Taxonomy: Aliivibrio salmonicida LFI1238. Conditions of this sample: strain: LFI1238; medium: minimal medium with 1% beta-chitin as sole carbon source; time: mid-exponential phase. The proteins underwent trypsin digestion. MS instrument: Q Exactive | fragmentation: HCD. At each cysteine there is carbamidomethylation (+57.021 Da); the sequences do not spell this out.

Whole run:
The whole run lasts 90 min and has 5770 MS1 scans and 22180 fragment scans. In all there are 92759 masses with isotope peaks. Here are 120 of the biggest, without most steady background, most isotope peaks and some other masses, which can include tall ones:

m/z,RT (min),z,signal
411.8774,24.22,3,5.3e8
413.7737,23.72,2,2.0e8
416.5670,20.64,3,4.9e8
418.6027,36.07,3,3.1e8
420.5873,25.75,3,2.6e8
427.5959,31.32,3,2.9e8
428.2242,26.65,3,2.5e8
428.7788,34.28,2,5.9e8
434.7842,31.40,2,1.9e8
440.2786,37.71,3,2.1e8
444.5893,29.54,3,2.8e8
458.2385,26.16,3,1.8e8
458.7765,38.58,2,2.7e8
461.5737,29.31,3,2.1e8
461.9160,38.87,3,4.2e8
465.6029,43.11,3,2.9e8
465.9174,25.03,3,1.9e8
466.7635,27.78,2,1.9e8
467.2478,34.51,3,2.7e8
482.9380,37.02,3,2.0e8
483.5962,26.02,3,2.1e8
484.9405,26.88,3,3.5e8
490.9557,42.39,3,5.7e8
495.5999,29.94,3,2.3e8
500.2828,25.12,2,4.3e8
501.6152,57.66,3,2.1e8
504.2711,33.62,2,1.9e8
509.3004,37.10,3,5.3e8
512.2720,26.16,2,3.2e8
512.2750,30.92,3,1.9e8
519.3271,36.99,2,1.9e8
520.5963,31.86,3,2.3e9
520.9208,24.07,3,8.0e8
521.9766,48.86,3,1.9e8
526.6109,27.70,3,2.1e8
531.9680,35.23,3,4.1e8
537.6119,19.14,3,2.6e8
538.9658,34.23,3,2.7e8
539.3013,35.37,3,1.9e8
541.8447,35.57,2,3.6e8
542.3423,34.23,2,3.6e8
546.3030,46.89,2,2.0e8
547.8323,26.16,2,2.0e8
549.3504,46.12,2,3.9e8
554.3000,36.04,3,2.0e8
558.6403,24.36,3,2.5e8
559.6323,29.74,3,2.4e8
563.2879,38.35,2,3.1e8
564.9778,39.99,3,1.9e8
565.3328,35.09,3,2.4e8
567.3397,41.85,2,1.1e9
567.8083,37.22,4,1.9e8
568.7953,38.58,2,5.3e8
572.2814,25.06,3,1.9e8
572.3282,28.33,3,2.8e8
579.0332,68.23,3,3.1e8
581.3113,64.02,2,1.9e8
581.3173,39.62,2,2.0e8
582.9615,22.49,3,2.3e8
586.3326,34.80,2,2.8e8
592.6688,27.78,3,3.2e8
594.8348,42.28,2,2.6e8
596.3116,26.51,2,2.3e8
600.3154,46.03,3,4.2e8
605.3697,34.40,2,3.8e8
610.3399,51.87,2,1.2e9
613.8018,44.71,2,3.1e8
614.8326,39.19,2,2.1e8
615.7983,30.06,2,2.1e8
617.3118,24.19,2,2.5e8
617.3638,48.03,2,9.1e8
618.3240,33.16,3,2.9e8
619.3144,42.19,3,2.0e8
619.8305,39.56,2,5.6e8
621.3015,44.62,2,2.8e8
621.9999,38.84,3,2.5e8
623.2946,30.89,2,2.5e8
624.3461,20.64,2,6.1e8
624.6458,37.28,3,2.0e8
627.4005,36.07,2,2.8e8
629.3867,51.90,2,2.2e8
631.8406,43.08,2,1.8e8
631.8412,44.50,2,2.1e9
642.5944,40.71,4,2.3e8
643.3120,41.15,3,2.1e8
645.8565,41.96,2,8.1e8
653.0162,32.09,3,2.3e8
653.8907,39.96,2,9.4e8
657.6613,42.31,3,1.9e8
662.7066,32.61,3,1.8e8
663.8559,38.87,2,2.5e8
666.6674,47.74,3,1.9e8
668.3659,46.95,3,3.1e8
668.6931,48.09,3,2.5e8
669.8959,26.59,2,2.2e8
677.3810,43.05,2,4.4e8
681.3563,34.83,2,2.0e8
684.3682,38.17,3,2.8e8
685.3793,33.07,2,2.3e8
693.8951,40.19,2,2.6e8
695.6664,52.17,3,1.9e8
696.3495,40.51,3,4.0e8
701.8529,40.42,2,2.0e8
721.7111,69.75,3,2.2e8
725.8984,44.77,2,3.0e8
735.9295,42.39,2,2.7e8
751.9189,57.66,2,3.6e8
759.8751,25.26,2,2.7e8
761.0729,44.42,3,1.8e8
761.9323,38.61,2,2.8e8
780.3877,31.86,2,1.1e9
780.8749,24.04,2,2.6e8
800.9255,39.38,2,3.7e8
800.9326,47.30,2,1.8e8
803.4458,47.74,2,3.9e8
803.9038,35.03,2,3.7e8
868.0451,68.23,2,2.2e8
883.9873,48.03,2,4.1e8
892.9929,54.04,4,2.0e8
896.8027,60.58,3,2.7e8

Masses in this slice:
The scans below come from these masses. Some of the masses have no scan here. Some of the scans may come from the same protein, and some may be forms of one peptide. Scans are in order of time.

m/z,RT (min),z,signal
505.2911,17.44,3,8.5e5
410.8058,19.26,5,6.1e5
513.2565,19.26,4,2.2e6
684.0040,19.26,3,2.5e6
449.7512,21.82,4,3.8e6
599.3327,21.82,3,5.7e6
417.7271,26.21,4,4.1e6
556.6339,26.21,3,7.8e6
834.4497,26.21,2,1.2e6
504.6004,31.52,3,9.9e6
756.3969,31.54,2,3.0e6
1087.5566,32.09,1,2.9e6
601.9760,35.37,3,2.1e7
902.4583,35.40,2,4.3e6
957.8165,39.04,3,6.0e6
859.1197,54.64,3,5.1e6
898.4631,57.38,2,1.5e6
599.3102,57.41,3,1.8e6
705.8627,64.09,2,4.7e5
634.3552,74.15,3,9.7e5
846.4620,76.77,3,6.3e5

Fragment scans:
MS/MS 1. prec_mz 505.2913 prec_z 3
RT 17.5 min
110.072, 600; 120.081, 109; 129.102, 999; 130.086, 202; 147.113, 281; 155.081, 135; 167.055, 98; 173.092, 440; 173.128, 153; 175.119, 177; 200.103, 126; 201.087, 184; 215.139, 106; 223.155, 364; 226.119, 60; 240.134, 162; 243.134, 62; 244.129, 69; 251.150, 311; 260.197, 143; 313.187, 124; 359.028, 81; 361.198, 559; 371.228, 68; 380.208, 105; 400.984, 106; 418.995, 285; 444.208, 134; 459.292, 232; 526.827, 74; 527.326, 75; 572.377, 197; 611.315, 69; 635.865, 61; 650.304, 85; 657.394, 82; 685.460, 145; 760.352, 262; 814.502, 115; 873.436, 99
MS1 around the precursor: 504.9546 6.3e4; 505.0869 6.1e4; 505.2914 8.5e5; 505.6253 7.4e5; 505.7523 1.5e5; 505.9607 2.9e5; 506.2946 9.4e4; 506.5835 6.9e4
Interpretation: AEKDQKELLAQIK
ID confidence: confident
Source protein: Nucleoprotein/polynucleotide-associated enzyme (VSAL_II0776, B6ES45)
Assignments: [(129.102, "y1-H2O+"), (130.086, "y1-NH3+"), (147.113, "y1+"), (173.092, "a2+"), (201.087, "b2+"), (260.197, "y2+"), (313.187, "internal LAQ"), (371.228, "y3-NH3+"), (444.208, "b4+"), (459.292, "y4+"), (526.827, "y9-H2O++"), (527.326, "y9-H2O++ isotope"), (572.377, "y5+"), (657.394, "y11++"), (685.460, "y6+"), (814.502, "y7+")]

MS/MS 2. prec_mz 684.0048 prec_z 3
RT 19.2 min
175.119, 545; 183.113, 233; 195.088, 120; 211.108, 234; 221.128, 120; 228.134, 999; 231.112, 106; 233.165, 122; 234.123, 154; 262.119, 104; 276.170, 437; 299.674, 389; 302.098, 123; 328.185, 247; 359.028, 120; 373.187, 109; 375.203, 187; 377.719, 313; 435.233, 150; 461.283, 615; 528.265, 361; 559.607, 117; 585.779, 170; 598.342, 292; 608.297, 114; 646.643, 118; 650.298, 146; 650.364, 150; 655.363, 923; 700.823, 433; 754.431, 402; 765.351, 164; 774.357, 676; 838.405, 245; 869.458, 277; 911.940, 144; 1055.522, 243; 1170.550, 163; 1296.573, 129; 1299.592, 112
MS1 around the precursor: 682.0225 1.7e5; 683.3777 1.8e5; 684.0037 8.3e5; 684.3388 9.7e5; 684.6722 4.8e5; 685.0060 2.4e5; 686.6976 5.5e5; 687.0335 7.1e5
Interpretation: LNFKFTEDGEDVGHGTKR
ID confidence: confident
Source protein: DUF3581 domain-containing protein (VSAL_I1766, B6EN40)
Assignments: [(175.119, "y1+"), (195.088, "internal GH"), (211.108, "b2-NH3+"), (228.134, "b2+"), (234.123, "internal NF-CO"), (262.119, "internal NF"), (276.170, "internal FK"), (299.674, "y5++"), (302.098, "internal EDG"), (328.185, "y6++"), (375.203, "b3+"), (377.719, "y7++"), (435.233, "y8++"), (461.283, "y4+"), (528.265, "y10++"), (585.779, "y11++"), (598.342, "y5+"), (608.297, "y16+++"), (650.298, "y12++"), (650.364, "b5+"), (655.363, "y6+"), (700.823, "y13++"), (754.431, "y7+"), (765.351, "y14-H2O++"), (774.357, "y14++"), (838.405, "y15++"), (869.458, "y8+"), (911.940, "y16++"), (1055.522, "y10+"), (1170.550, "y11+"), (1296.573, "b11+"), (1299.592, "y12+")]

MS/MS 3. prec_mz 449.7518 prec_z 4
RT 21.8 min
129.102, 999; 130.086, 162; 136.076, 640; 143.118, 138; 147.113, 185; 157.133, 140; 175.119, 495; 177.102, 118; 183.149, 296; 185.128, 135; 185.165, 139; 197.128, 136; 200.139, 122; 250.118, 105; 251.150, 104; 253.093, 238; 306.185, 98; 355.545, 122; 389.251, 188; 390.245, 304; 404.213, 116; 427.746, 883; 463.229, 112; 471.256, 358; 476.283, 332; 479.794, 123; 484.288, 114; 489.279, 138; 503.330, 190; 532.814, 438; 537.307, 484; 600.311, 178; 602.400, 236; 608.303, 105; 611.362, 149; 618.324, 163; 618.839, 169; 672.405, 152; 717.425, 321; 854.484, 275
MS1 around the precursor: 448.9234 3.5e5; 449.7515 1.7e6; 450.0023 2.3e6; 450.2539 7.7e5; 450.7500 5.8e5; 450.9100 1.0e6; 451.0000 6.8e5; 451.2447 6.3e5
Interpretation: KVAGDFNPIHDVISKR
ID confidence: confident
Source protein: DUF3581 domain-containing protein (VSAL_I1766, B6EN40)
Assignments: [(175.119, "y1+"), (251.150, "internal IH"), (253.093, "internal HD"), (355.545, "y9+++"), (390.245, "y3+"), (427.746, "y7++"), (463.229, "internal PIHD"), (471.256, "b5+"), (484.288, "y8++"), (503.330, "y4+"), (532.814, "y9++"), (600.311, "b6-H2O+"), (602.400, "y5+"), (618.324, "b6+"), (717.425, "y6+"), (854.484, "y7+")]

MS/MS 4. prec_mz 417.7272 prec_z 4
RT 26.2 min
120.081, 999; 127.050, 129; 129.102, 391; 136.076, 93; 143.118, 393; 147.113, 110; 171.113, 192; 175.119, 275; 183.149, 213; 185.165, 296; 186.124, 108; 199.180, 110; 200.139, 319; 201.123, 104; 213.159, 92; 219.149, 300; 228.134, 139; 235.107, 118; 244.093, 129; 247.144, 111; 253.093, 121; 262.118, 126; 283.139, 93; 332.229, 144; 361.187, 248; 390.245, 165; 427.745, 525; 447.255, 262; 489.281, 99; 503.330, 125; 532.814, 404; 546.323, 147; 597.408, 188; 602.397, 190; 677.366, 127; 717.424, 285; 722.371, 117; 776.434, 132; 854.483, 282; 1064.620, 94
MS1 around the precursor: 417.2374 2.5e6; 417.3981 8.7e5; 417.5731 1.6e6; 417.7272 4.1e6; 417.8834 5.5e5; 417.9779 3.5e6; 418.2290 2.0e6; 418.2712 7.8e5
Against scan 3, this peptide measures about 128.10 Da lighter. Recurring here: scan 3's y1+, y3+, y4+, y5+, y6+, y7+, y7++ and y9++.
Interpretation: VAGDFNPIHDVISKR
ID confidence: confident
Source protein: DUF3581 domain-containing protein (VSAL_I1766, B6EN40)
Assignments: [(120.081, "imm. F"), (143.118, "a2+"), (171.113, "b2+"), (175.119, "y1+"), (185.165, "internal VI-CO"), (200.139, "a3+"), (201.123, "internal IS"), (213.159, "internal VI"), (228.134, "b3+"), (244.093, "internal AGD"), (253.093, "internal HD"), (262.118, "internal FN"), (390.245, "y3+"), (427.745, "y7++"), (503.330, "y4+"), (532.814, "y9++"), (602.397, "y5+"), (717.424, "y6+"), (854.483, "y7+"), (1064.620, "y9+")]
Another precursor seems to contribute: FVNIVMVDGKK [z=3] - y1+ 147.113, b2+ 247.144, y3+ 332.229, b3+ 361.187, y4+ 447.255, y5+ 546.323, y6+ 677.366, y7+ 776.434

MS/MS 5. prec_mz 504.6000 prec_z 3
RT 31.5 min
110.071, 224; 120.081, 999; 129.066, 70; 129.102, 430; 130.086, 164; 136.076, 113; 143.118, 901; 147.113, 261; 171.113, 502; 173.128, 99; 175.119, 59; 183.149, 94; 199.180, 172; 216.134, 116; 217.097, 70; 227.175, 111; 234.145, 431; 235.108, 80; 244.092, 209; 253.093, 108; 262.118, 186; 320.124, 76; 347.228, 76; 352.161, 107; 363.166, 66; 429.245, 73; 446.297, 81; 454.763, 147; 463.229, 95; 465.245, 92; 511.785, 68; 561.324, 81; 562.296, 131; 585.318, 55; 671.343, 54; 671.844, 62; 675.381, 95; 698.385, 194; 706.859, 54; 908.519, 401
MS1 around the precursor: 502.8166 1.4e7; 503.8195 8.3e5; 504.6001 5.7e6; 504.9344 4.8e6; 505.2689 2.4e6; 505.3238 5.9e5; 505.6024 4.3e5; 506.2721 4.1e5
Against scan 4, this peptide measures about 156.10 Da lighter. The peaks in common include scan 4's b2+. Moved by the same mass: that scan's y3+ to 234.145 (y2+ here), y4+ to 347.228 (y3+ here), y5+ to 446.297 (y4+ here), y6+ to 561.324 (y5+ here), y7+ to 698.385 (y6+ here).
Interpretation: VAGDFNPIHDVISK
ID confidence: confident
Source protein: DUF3581 domain-containing protein (VSAL_I1766, B6EN40)
Assignments: [(110.071, "imm. H"), (120.081, "imm. F"), (129.066, "internal AG"), (129.102, "y1-H2O+"), (130.086, "y1-NH3+"), (143.118, "a2+"), (147.113, "y1+"), (171.113, "b2+"), (216.134, "y2-H2O+"), (234.145, "y2+"), (244.092, "internal AGD"), (253.093, "internal HD"), (262.118, "internal FN"), (320.124, "internal GDF"), (347.228, "y3+"), (352.161, "internal HDV"), (446.297, "y4+"), (454.763, "y8++"), (463.229, "internal PIHD"), (465.245, "internal IHDV"), (511.785, "y9++"), (561.324, "y5+"), (562.296, "internal PIHDV"), (585.318, "y10++"), (671.343, "y12++"), (671.844, "y12++ isotope"), (675.381, "internal PIHDVI"), (698.385, "y6+"), (706.859, "y13++"), (908.519, "y8+")]

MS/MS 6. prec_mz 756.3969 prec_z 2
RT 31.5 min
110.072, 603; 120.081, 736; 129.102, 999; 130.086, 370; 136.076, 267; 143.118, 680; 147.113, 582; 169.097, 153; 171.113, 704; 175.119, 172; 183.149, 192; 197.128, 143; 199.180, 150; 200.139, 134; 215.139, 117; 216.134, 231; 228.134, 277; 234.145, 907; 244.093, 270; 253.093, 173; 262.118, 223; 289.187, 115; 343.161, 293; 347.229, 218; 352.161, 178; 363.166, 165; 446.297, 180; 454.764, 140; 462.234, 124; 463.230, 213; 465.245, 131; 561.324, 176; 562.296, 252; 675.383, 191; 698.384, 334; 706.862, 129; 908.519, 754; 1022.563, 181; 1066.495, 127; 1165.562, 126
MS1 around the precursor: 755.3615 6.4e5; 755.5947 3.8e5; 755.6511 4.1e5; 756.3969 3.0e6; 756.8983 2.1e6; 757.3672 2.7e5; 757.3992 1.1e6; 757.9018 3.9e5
The same neutral mass as scan 5, at another charge and at about the same time. Recurring here: that scan's y2+, y3+, y4+, y5+, y6+, y8+, y8++ and y13++.
Interpretation: VAGDFNPIHDVISK
ID confidence: confident
Source protein: DUF3581 domain-containing protein (VSAL_I1766, B6EN40)
Assignments: [(110.072, "imm. H"), (120.081, "imm. F"), (129.102, "y1-H2O+"), (130.086, "y1-NH3+"), (143.118, "a2+"), (147.113, "y1+"), (171.113, "b2+"), (200.139, "a3+"), (216.134, "y2-H2O+"), (228.134, "b3+"), (234.145, "y2+"), (244.093, "internal AGD"), (253.093, "internal HD"), (262.118, "internal FN"), (343.161, "b4+"), (347.229, "y3+"), (352.161, "internal HDV"), (446.297, "y4+"), (454.764, "y8++"), (463.230, "internal PIHD"), (465.245, "internal IHDV"), (561.324, "y5+"), (562.296, "internal PIHDV"), (675.383, "internal PIHDVI"), (698.384, "y6+"), (706.862, "y13++"), (908.519, "y8+"), (1022.563, "y9+"), (1066.495, "b10+"), (1165.562, "b11+")]

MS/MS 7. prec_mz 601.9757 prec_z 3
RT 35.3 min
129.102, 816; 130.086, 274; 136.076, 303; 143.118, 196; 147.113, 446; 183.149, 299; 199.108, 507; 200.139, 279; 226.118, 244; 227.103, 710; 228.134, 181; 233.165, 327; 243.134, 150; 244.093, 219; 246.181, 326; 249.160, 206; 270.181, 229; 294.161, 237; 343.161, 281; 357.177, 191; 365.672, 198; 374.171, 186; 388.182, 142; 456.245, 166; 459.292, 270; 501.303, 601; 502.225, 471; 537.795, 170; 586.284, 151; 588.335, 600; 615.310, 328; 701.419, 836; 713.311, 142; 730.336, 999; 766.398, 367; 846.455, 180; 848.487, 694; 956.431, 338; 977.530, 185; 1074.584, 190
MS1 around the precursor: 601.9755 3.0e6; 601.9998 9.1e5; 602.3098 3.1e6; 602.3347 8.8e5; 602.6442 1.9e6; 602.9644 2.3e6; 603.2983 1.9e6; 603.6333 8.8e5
Interpretation: SGDKNIDPEFIENVVK
ID confidence: confident
Source protein: DUF3581 domain-containing protein (VSAL_I1766, B6EN40)
Assignments: [(129.102, "y1-H2O+"), (130.086, "y1-NH3+"), (147.113, "y1+"), (199.108, "internal PE-CO"), (200.139, "internal NI-CO"), (227.103, "internal PE"), (228.134, "internal NI"), (243.134, "internal IE"), (244.093, "internal EN"), (246.181, "y2+"), (343.161, "internal NID"), (357.177, "internal IEN"), (365.672, "b7++"), (374.171, "internal PEF"), (388.182, "b4+"), (456.245, "internal IENV"), (459.292, "y4+"), (502.225, "b5+"), (537.795, "y9++"), (588.335, "y5+"), (615.310, "b6+"), (701.419, "y6+"), (713.311, "b7-NH3+"), (730.336, "b7+"), (848.487, "y7+"), (956.431, "b9+"), (977.530, "y8+"), (1074.584, "y9+")]

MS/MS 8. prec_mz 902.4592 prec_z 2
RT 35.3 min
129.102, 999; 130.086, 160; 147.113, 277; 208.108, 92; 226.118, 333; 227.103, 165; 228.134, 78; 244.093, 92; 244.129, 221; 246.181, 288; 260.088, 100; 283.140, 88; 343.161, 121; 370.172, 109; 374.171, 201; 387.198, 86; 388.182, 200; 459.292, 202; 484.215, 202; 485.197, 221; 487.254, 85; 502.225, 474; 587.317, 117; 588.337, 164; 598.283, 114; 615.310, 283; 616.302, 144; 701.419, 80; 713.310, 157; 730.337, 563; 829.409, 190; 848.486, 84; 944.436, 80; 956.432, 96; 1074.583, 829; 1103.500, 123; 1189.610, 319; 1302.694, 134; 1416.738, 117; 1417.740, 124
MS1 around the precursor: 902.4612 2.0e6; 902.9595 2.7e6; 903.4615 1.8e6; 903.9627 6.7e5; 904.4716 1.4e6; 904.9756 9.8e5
Same neutral mass as scan 7, at another charge and at about the same time. The peaks in common include scan 7's b9+, y1+, y2+, y4+, y5+, y6+, y7+ and y9+.
Interpretation: SGDKNIDPEFIENVVK
ID confidence: confident
Source protein: DUF3581 domain-containing protein (VSAL_I1766, B6EN40)
Assignments: [(129.102, "y1-H2O+"), (130.086, "y1-NH3+"), (147.113, "y1+"), (227.103, "internal PE"), (228.134, "internal NI"), (244.093, "internal EN"), (244.129, "internal DK"), (246.181, "y2+"), (260.088, "b3+"), (343.161, "internal NID"), (370.172, "b4-H2O+"), (374.171, "internal PEF"), (388.182, "b4+"), (459.292, "y4+"), (484.215, "b5-H2O+"), (485.197, "b5-NH3+"), (487.254, "internal PEFI"), (502.225, "b5+"), (587.317, "a6+"), (588.337, "y5+"), (598.283, "b6-NH3+"), (615.310, "b6+"), (701.419, "y6+"), (713.310, "b7-NH3+"), (730.337, "b7+"), (829.409, "b15++"), (848.486, "y7+"), (956.432, "b9+"), (1074.583, "y9+"), (1103.500, "b10+"), (1189.610, "y10+"), (1302.694, "y11+"), (1416.738, "y12+"), (1417.740, "y12+ isotope")]

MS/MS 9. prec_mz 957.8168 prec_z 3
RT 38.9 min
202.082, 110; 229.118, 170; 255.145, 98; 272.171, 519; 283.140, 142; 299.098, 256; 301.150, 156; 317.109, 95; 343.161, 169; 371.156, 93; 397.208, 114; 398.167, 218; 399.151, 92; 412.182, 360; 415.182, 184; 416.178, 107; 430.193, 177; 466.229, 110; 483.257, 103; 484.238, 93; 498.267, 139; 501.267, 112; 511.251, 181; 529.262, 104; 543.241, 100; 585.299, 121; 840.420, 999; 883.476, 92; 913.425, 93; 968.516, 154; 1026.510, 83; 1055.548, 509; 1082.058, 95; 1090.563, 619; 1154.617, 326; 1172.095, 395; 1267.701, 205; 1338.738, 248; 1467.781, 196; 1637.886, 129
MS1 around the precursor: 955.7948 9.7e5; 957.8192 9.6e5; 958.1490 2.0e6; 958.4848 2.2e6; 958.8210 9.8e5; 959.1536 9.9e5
Interpretation: LDNSVYPTTDQGLEALVSKPSASPEPR
ID confidence: confident
Source protein: Type II secretion system core protein G (epsG, B6EGP0)
Assignments: [(202.082, "internal NS"), (229.118, "b2+"), (255.145, "y2-NH3+"), (272.171, "y2+"), (283.140, "internal NSV-H2O"), (299.098, "internal DNS-H2O"), (301.150, "internal NSV"), (317.109, "internal DNS"), (343.161, "b3+"), (412.182, "b4-H2O+"), (415.182, "internal PTTD"), (416.178, "internal DNSV"), (430.193, "b4+"), (498.267, "y4+"), (501.267, "a5+"), (511.251, "b5-H2O+"), (529.262, "b5+"), (543.241, "internal PTTDQ"), (585.299, "y5+"), (840.420, "y8+"), (883.476, "y17++"), (968.516, "y9+"), (1055.548, "y10+"), (1082.058, "y21-NH3++"), (1090.563, "y21++"), (1154.617, "y11+"), (1172.095, "y22++"), (1267.701, "y12+"), (1338.738, "y13+"), (1467.781, "y14+"), (1637.886, "y16+")]

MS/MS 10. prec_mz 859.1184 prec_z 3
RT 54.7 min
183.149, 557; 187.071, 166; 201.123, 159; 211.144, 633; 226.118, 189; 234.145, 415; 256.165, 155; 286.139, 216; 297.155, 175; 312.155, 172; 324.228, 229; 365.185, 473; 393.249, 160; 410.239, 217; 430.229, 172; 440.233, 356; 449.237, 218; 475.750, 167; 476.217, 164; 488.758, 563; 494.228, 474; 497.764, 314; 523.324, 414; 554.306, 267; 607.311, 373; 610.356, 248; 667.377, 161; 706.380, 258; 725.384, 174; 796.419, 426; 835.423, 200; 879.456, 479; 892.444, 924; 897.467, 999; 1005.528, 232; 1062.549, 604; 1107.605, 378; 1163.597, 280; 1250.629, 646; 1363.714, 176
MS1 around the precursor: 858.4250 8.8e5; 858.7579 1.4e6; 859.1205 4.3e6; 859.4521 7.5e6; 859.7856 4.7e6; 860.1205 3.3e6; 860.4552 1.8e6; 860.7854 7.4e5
Interpretation: no peptide assigned

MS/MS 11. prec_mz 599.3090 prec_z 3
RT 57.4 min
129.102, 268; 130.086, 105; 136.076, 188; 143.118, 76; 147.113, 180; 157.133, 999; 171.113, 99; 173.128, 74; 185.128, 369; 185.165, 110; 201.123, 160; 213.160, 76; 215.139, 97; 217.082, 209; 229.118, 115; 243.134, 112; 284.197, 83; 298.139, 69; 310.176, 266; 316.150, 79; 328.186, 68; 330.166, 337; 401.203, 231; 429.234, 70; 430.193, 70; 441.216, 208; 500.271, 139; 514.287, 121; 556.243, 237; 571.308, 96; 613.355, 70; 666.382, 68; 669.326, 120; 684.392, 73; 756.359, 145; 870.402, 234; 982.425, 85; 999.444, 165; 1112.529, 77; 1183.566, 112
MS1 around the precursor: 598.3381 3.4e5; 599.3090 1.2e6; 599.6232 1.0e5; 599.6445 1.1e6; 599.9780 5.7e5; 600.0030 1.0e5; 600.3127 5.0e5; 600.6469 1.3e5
Interpretation: AITDIVALENSLDMYK
ID confidence: confident
Source protein: Type II secretion system core protein G (epsG, B6EGP0)
Assignments: [(129.102, "y1-H2O+"), (130.086, "y1-NH3+"), (136.076, "imm. Y"), (143.118, "internal VA-CO"), (147.113, "y1+"), (157.133, "a2+"), (171.113, "internal VA"), (173.128, "internal SL-CO"), (185.128, "b2+"), (185.165, "internal IV-CO"), (201.123, "internal SL"), (213.160, "internal IV"), (215.139, "internal IT"), (217.082, "internal TD"), (229.118, "internal DI"), (243.134, "internal LE"), (284.197, "internal IVA"), (298.139, "internal SLD-H2O"), (310.176, "y2+"), (316.150, "internal SLD"), (328.186, "internal DIV"), (330.166, "internal ITD"), (401.203, "b4+"), (429.234, "internal TDIV"), (430.193, "internal NSLD"), (441.216, "y3+"), (514.287, "b5+"), (556.243, "y4+"), (613.355, "b6+"), (666.382, "b7-H2O+"), (669.326, "y5+"), (684.392, "b7+"), (756.359, "y6+"), (870.402, "y7+"), (982.425, "y8-NH3+"), (999.444, "y8+"), (1112.529, "y9+"), (1183.566, "y10+")]

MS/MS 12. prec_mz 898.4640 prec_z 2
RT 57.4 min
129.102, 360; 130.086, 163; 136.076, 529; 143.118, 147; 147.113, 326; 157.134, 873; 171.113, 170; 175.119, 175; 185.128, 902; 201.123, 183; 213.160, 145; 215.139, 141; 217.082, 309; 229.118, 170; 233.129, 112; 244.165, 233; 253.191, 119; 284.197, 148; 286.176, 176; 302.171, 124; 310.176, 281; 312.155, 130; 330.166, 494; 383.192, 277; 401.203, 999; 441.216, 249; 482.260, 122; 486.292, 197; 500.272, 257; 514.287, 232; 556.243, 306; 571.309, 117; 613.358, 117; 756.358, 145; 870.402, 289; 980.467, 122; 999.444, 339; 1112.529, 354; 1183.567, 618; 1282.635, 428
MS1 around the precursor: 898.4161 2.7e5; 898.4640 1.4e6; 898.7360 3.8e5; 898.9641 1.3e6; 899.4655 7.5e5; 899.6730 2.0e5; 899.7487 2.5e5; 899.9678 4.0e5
Same neutral mass as scan 11, in a different charge state and at about the same time. The peaks in common include scan 11's y2+, y3+, y4+, y6+, y7+, y8+, y9+ and y10+.
Interpretation: AITDIVALENSLDMYK
ID confidence: confident
Source protein: Type II secretion system core protein G (epsG, B6EGP0)
Assignments: [(129.102, "y1-H2O+"), (130.086, "y1-NH3+"), (136.076, "imm. Y"), (143.118, "internal VA-CO"), (147.113, "y1+"), (157.134, "a2+"), (171.113, "internal VA"), (185.128, "b2+"), (201.123, "internal SL"), (213.160, "internal IV"), (215.139, "internal IT"), (217.082, "internal TD"), (229.118, "internal DI"), (284.197, "internal IVA"), (286.176, "b3+"), (310.176, "y2+"), (312.155, "internal ITD-H2O"), (330.166, "internal ITD"), (383.192, "b4-H2O+"), (401.203, "b4+"), (441.216, "y3+"), (486.292, "a5+"), (514.287, "b5+"), (556.243, "y4+"), (613.358, "b6+"), (756.358, "y6+"), (870.402, "y7+"), (999.444, "y8+"), (1112.529, "y9+"), (1183.567, "y10+"), (1282.635, "y11+")]

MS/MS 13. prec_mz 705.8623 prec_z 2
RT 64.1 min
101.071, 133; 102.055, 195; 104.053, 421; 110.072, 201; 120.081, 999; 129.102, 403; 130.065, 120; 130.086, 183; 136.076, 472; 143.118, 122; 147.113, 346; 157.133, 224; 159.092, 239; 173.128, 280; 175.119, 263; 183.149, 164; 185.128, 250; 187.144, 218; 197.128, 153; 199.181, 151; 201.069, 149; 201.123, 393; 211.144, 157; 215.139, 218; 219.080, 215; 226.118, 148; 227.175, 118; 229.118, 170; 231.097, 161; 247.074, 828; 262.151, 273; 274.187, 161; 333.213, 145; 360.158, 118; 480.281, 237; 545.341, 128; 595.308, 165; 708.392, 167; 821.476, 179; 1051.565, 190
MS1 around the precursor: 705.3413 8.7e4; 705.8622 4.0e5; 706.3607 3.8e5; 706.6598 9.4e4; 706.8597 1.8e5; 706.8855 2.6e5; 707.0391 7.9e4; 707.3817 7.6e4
Interpretation: MDITELLDFSVK
ID confidence: confident
Source protein: Twitching mobility protein PilT, type II/IV secretion system protein (pilT, B6EMV0)
Assignments: [(102.055, "imm. E"), (104.053, "imm. M"), (120.081, "imm. F"), (129.102, "y1-H2O+"), (130.086, "y1-NH3+"), (147.113, "y1+"), (187.144, "internal IT-CO"), (197.128, "internal IT-H2O"), (199.181, "internal LL-CO"), (201.123, "internal DI-CO"), (215.139, "internal IT"), (219.080, "a2+"), (227.175, "internal LL"), (229.118, "internal DI"), (231.097, "internal TE"), (247.074, "b2+"), (333.213, "y3+"), (360.158, "b3+"), (480.281, "y4+"), (595.308, "y5+"), (708.392, "y6+"), (821.476, "y7+"), (1051.565, "y9+")]

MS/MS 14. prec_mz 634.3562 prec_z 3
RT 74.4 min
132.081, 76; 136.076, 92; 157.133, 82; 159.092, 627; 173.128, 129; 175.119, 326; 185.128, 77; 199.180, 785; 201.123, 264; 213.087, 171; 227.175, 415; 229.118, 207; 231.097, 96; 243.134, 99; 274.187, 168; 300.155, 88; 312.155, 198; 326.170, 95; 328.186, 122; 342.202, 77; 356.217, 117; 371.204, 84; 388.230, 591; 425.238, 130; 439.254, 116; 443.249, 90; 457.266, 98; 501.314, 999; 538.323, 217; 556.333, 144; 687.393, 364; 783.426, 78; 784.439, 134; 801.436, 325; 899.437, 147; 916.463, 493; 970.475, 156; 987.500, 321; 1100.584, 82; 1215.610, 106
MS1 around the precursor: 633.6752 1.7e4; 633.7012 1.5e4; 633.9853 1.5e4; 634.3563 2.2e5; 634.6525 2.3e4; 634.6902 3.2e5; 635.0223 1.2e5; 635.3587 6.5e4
Interpretation: no reliable match

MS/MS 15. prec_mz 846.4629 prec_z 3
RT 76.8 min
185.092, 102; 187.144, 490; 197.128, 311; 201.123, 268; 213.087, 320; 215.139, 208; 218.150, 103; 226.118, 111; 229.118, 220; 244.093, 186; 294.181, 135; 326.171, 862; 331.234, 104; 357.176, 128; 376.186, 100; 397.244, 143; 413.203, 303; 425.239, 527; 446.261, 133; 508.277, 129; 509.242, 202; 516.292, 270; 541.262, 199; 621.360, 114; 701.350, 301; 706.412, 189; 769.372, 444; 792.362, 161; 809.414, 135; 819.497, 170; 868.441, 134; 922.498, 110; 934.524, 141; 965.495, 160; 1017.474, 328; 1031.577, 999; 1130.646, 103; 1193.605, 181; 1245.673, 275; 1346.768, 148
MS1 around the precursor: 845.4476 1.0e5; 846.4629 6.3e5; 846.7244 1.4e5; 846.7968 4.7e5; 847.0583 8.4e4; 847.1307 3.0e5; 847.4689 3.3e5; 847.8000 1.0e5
Interpretation: TIPVEVPSLDQLDVPDIFLDIAK
ID confidence: probable
Source protein: Twitching mobility protein PilT, type II/IV secretion system protein (pilT, B6EMV0)
Assignments: [(185.092, "internal PS"), (187.144, "a2+"), (197.128, "b2-H2O+"), (201.123, "y2-NH3+"), (213.087, "internal PD"), (215.139, "b2+"), (218.150, "y2+"), (229.118, "internal VE"), (244.093, "internal DQ"), (294.181, "b3-H2O+"), (326.171, "internal PVE"), (331.234, "y3+"), (357.176, "internal LDQ"), (376.186, "internal DIF"), (397.244, "internal VPSL"), (413.203, "internal EVPS"), (425.239, "internal PVEV"), (446.261, "y4+"), (516.292, "y9++"), (541.262, "internal PSLDQ"), (621.360, "b6-H2O+"), (701.350, "internal PDIFLD"), (706.412, "y6+"), (819.497, "y7+"), (934.524, "y8+"), (1031.577, "y9+"), (1130.646, "y10+"), (1245.673, "y11+")]

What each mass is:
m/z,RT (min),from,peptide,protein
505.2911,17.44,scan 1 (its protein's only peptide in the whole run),AEKDQKELLAQIK,Nucleoprotein/polynucleotide-associated enzyme (B6ES45) (rests on one peptide)
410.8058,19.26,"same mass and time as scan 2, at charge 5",LNFKFTEDGEDVGHGTKR,DUF3581 domain-containing protein (B6EN40)
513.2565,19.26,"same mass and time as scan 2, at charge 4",LNFKFTEDGEDVGHGTKR,DUF3581 domain-containing protein (B6EN40)
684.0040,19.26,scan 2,LNFKFTEDGEDVGHGTKR,DUF3581 domain-containing protein (B6EN40)
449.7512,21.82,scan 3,KVAGDFNPIHDVISKR,DUF3581 domain-containing protein (B6EN40)
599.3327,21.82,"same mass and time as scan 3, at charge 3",KVAGDFNPIHDVISKR,DUF3581 domain-containing protein (B6EN40)
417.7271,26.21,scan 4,VAGDFNPIHDVISKR,DUF3581 domain-containing protein (B6EN40)
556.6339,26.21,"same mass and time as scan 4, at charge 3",VAGDFNPIHDVISKR,DUF3581 domain-containing protein (B6EN40)
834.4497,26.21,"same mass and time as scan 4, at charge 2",VAGDFNPIHDVISKR,DUF3581 domain-containing protein (B6EN40)
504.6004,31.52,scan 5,VAGDFNPIHDVISK,DUF3581 domain-containing protein (B6EN40)
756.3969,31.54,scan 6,VAGDFNPIHDVISK,DUF3581 domain-containing protein (B6EN40)
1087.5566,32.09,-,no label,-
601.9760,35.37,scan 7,SGDKNIDPEFIENVVK,DUF3581 domain-containing protein (B6EN40)
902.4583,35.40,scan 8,SGDKNIDPEFIENVVK,DUF3581 domain-containing protein (B6EN40)
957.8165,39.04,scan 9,LDNSVYPTTDQGLEALVSKPSASPEPR,epsG
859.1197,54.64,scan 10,no label,-
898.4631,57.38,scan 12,AITDIVALENSLDMYK,epsG
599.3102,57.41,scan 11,AITDIVALENSLDMYK,epsG
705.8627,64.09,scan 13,MDITELLDFSVK,pilT
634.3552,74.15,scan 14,no label,-
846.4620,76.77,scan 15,TIPVEVPSLDQLDVPDIFLDIAK,pilT

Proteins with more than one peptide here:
- Scans 2, 3, 4, 5, 6, 7 and 8: 5 peptides of DUF3581 domain-containing protein (VSAL_I1766, B6EN40). These scans cover residues 27-42, 104-119 and 188-205 of its 235 residues.
- Scans 9, 11 and 12: 2 peptides of Type II secretion system core protein G (epsG, B6EGP0). These scans cover residues 48-90 of its 149 residues.
- Scans 13 and 15: 2 peptides of Twitching mobility protein PilT, type II/IV secretion system protein (pilT, B6EMV0). These scans cover residues 1-12 and 98-120 of its 345 residues.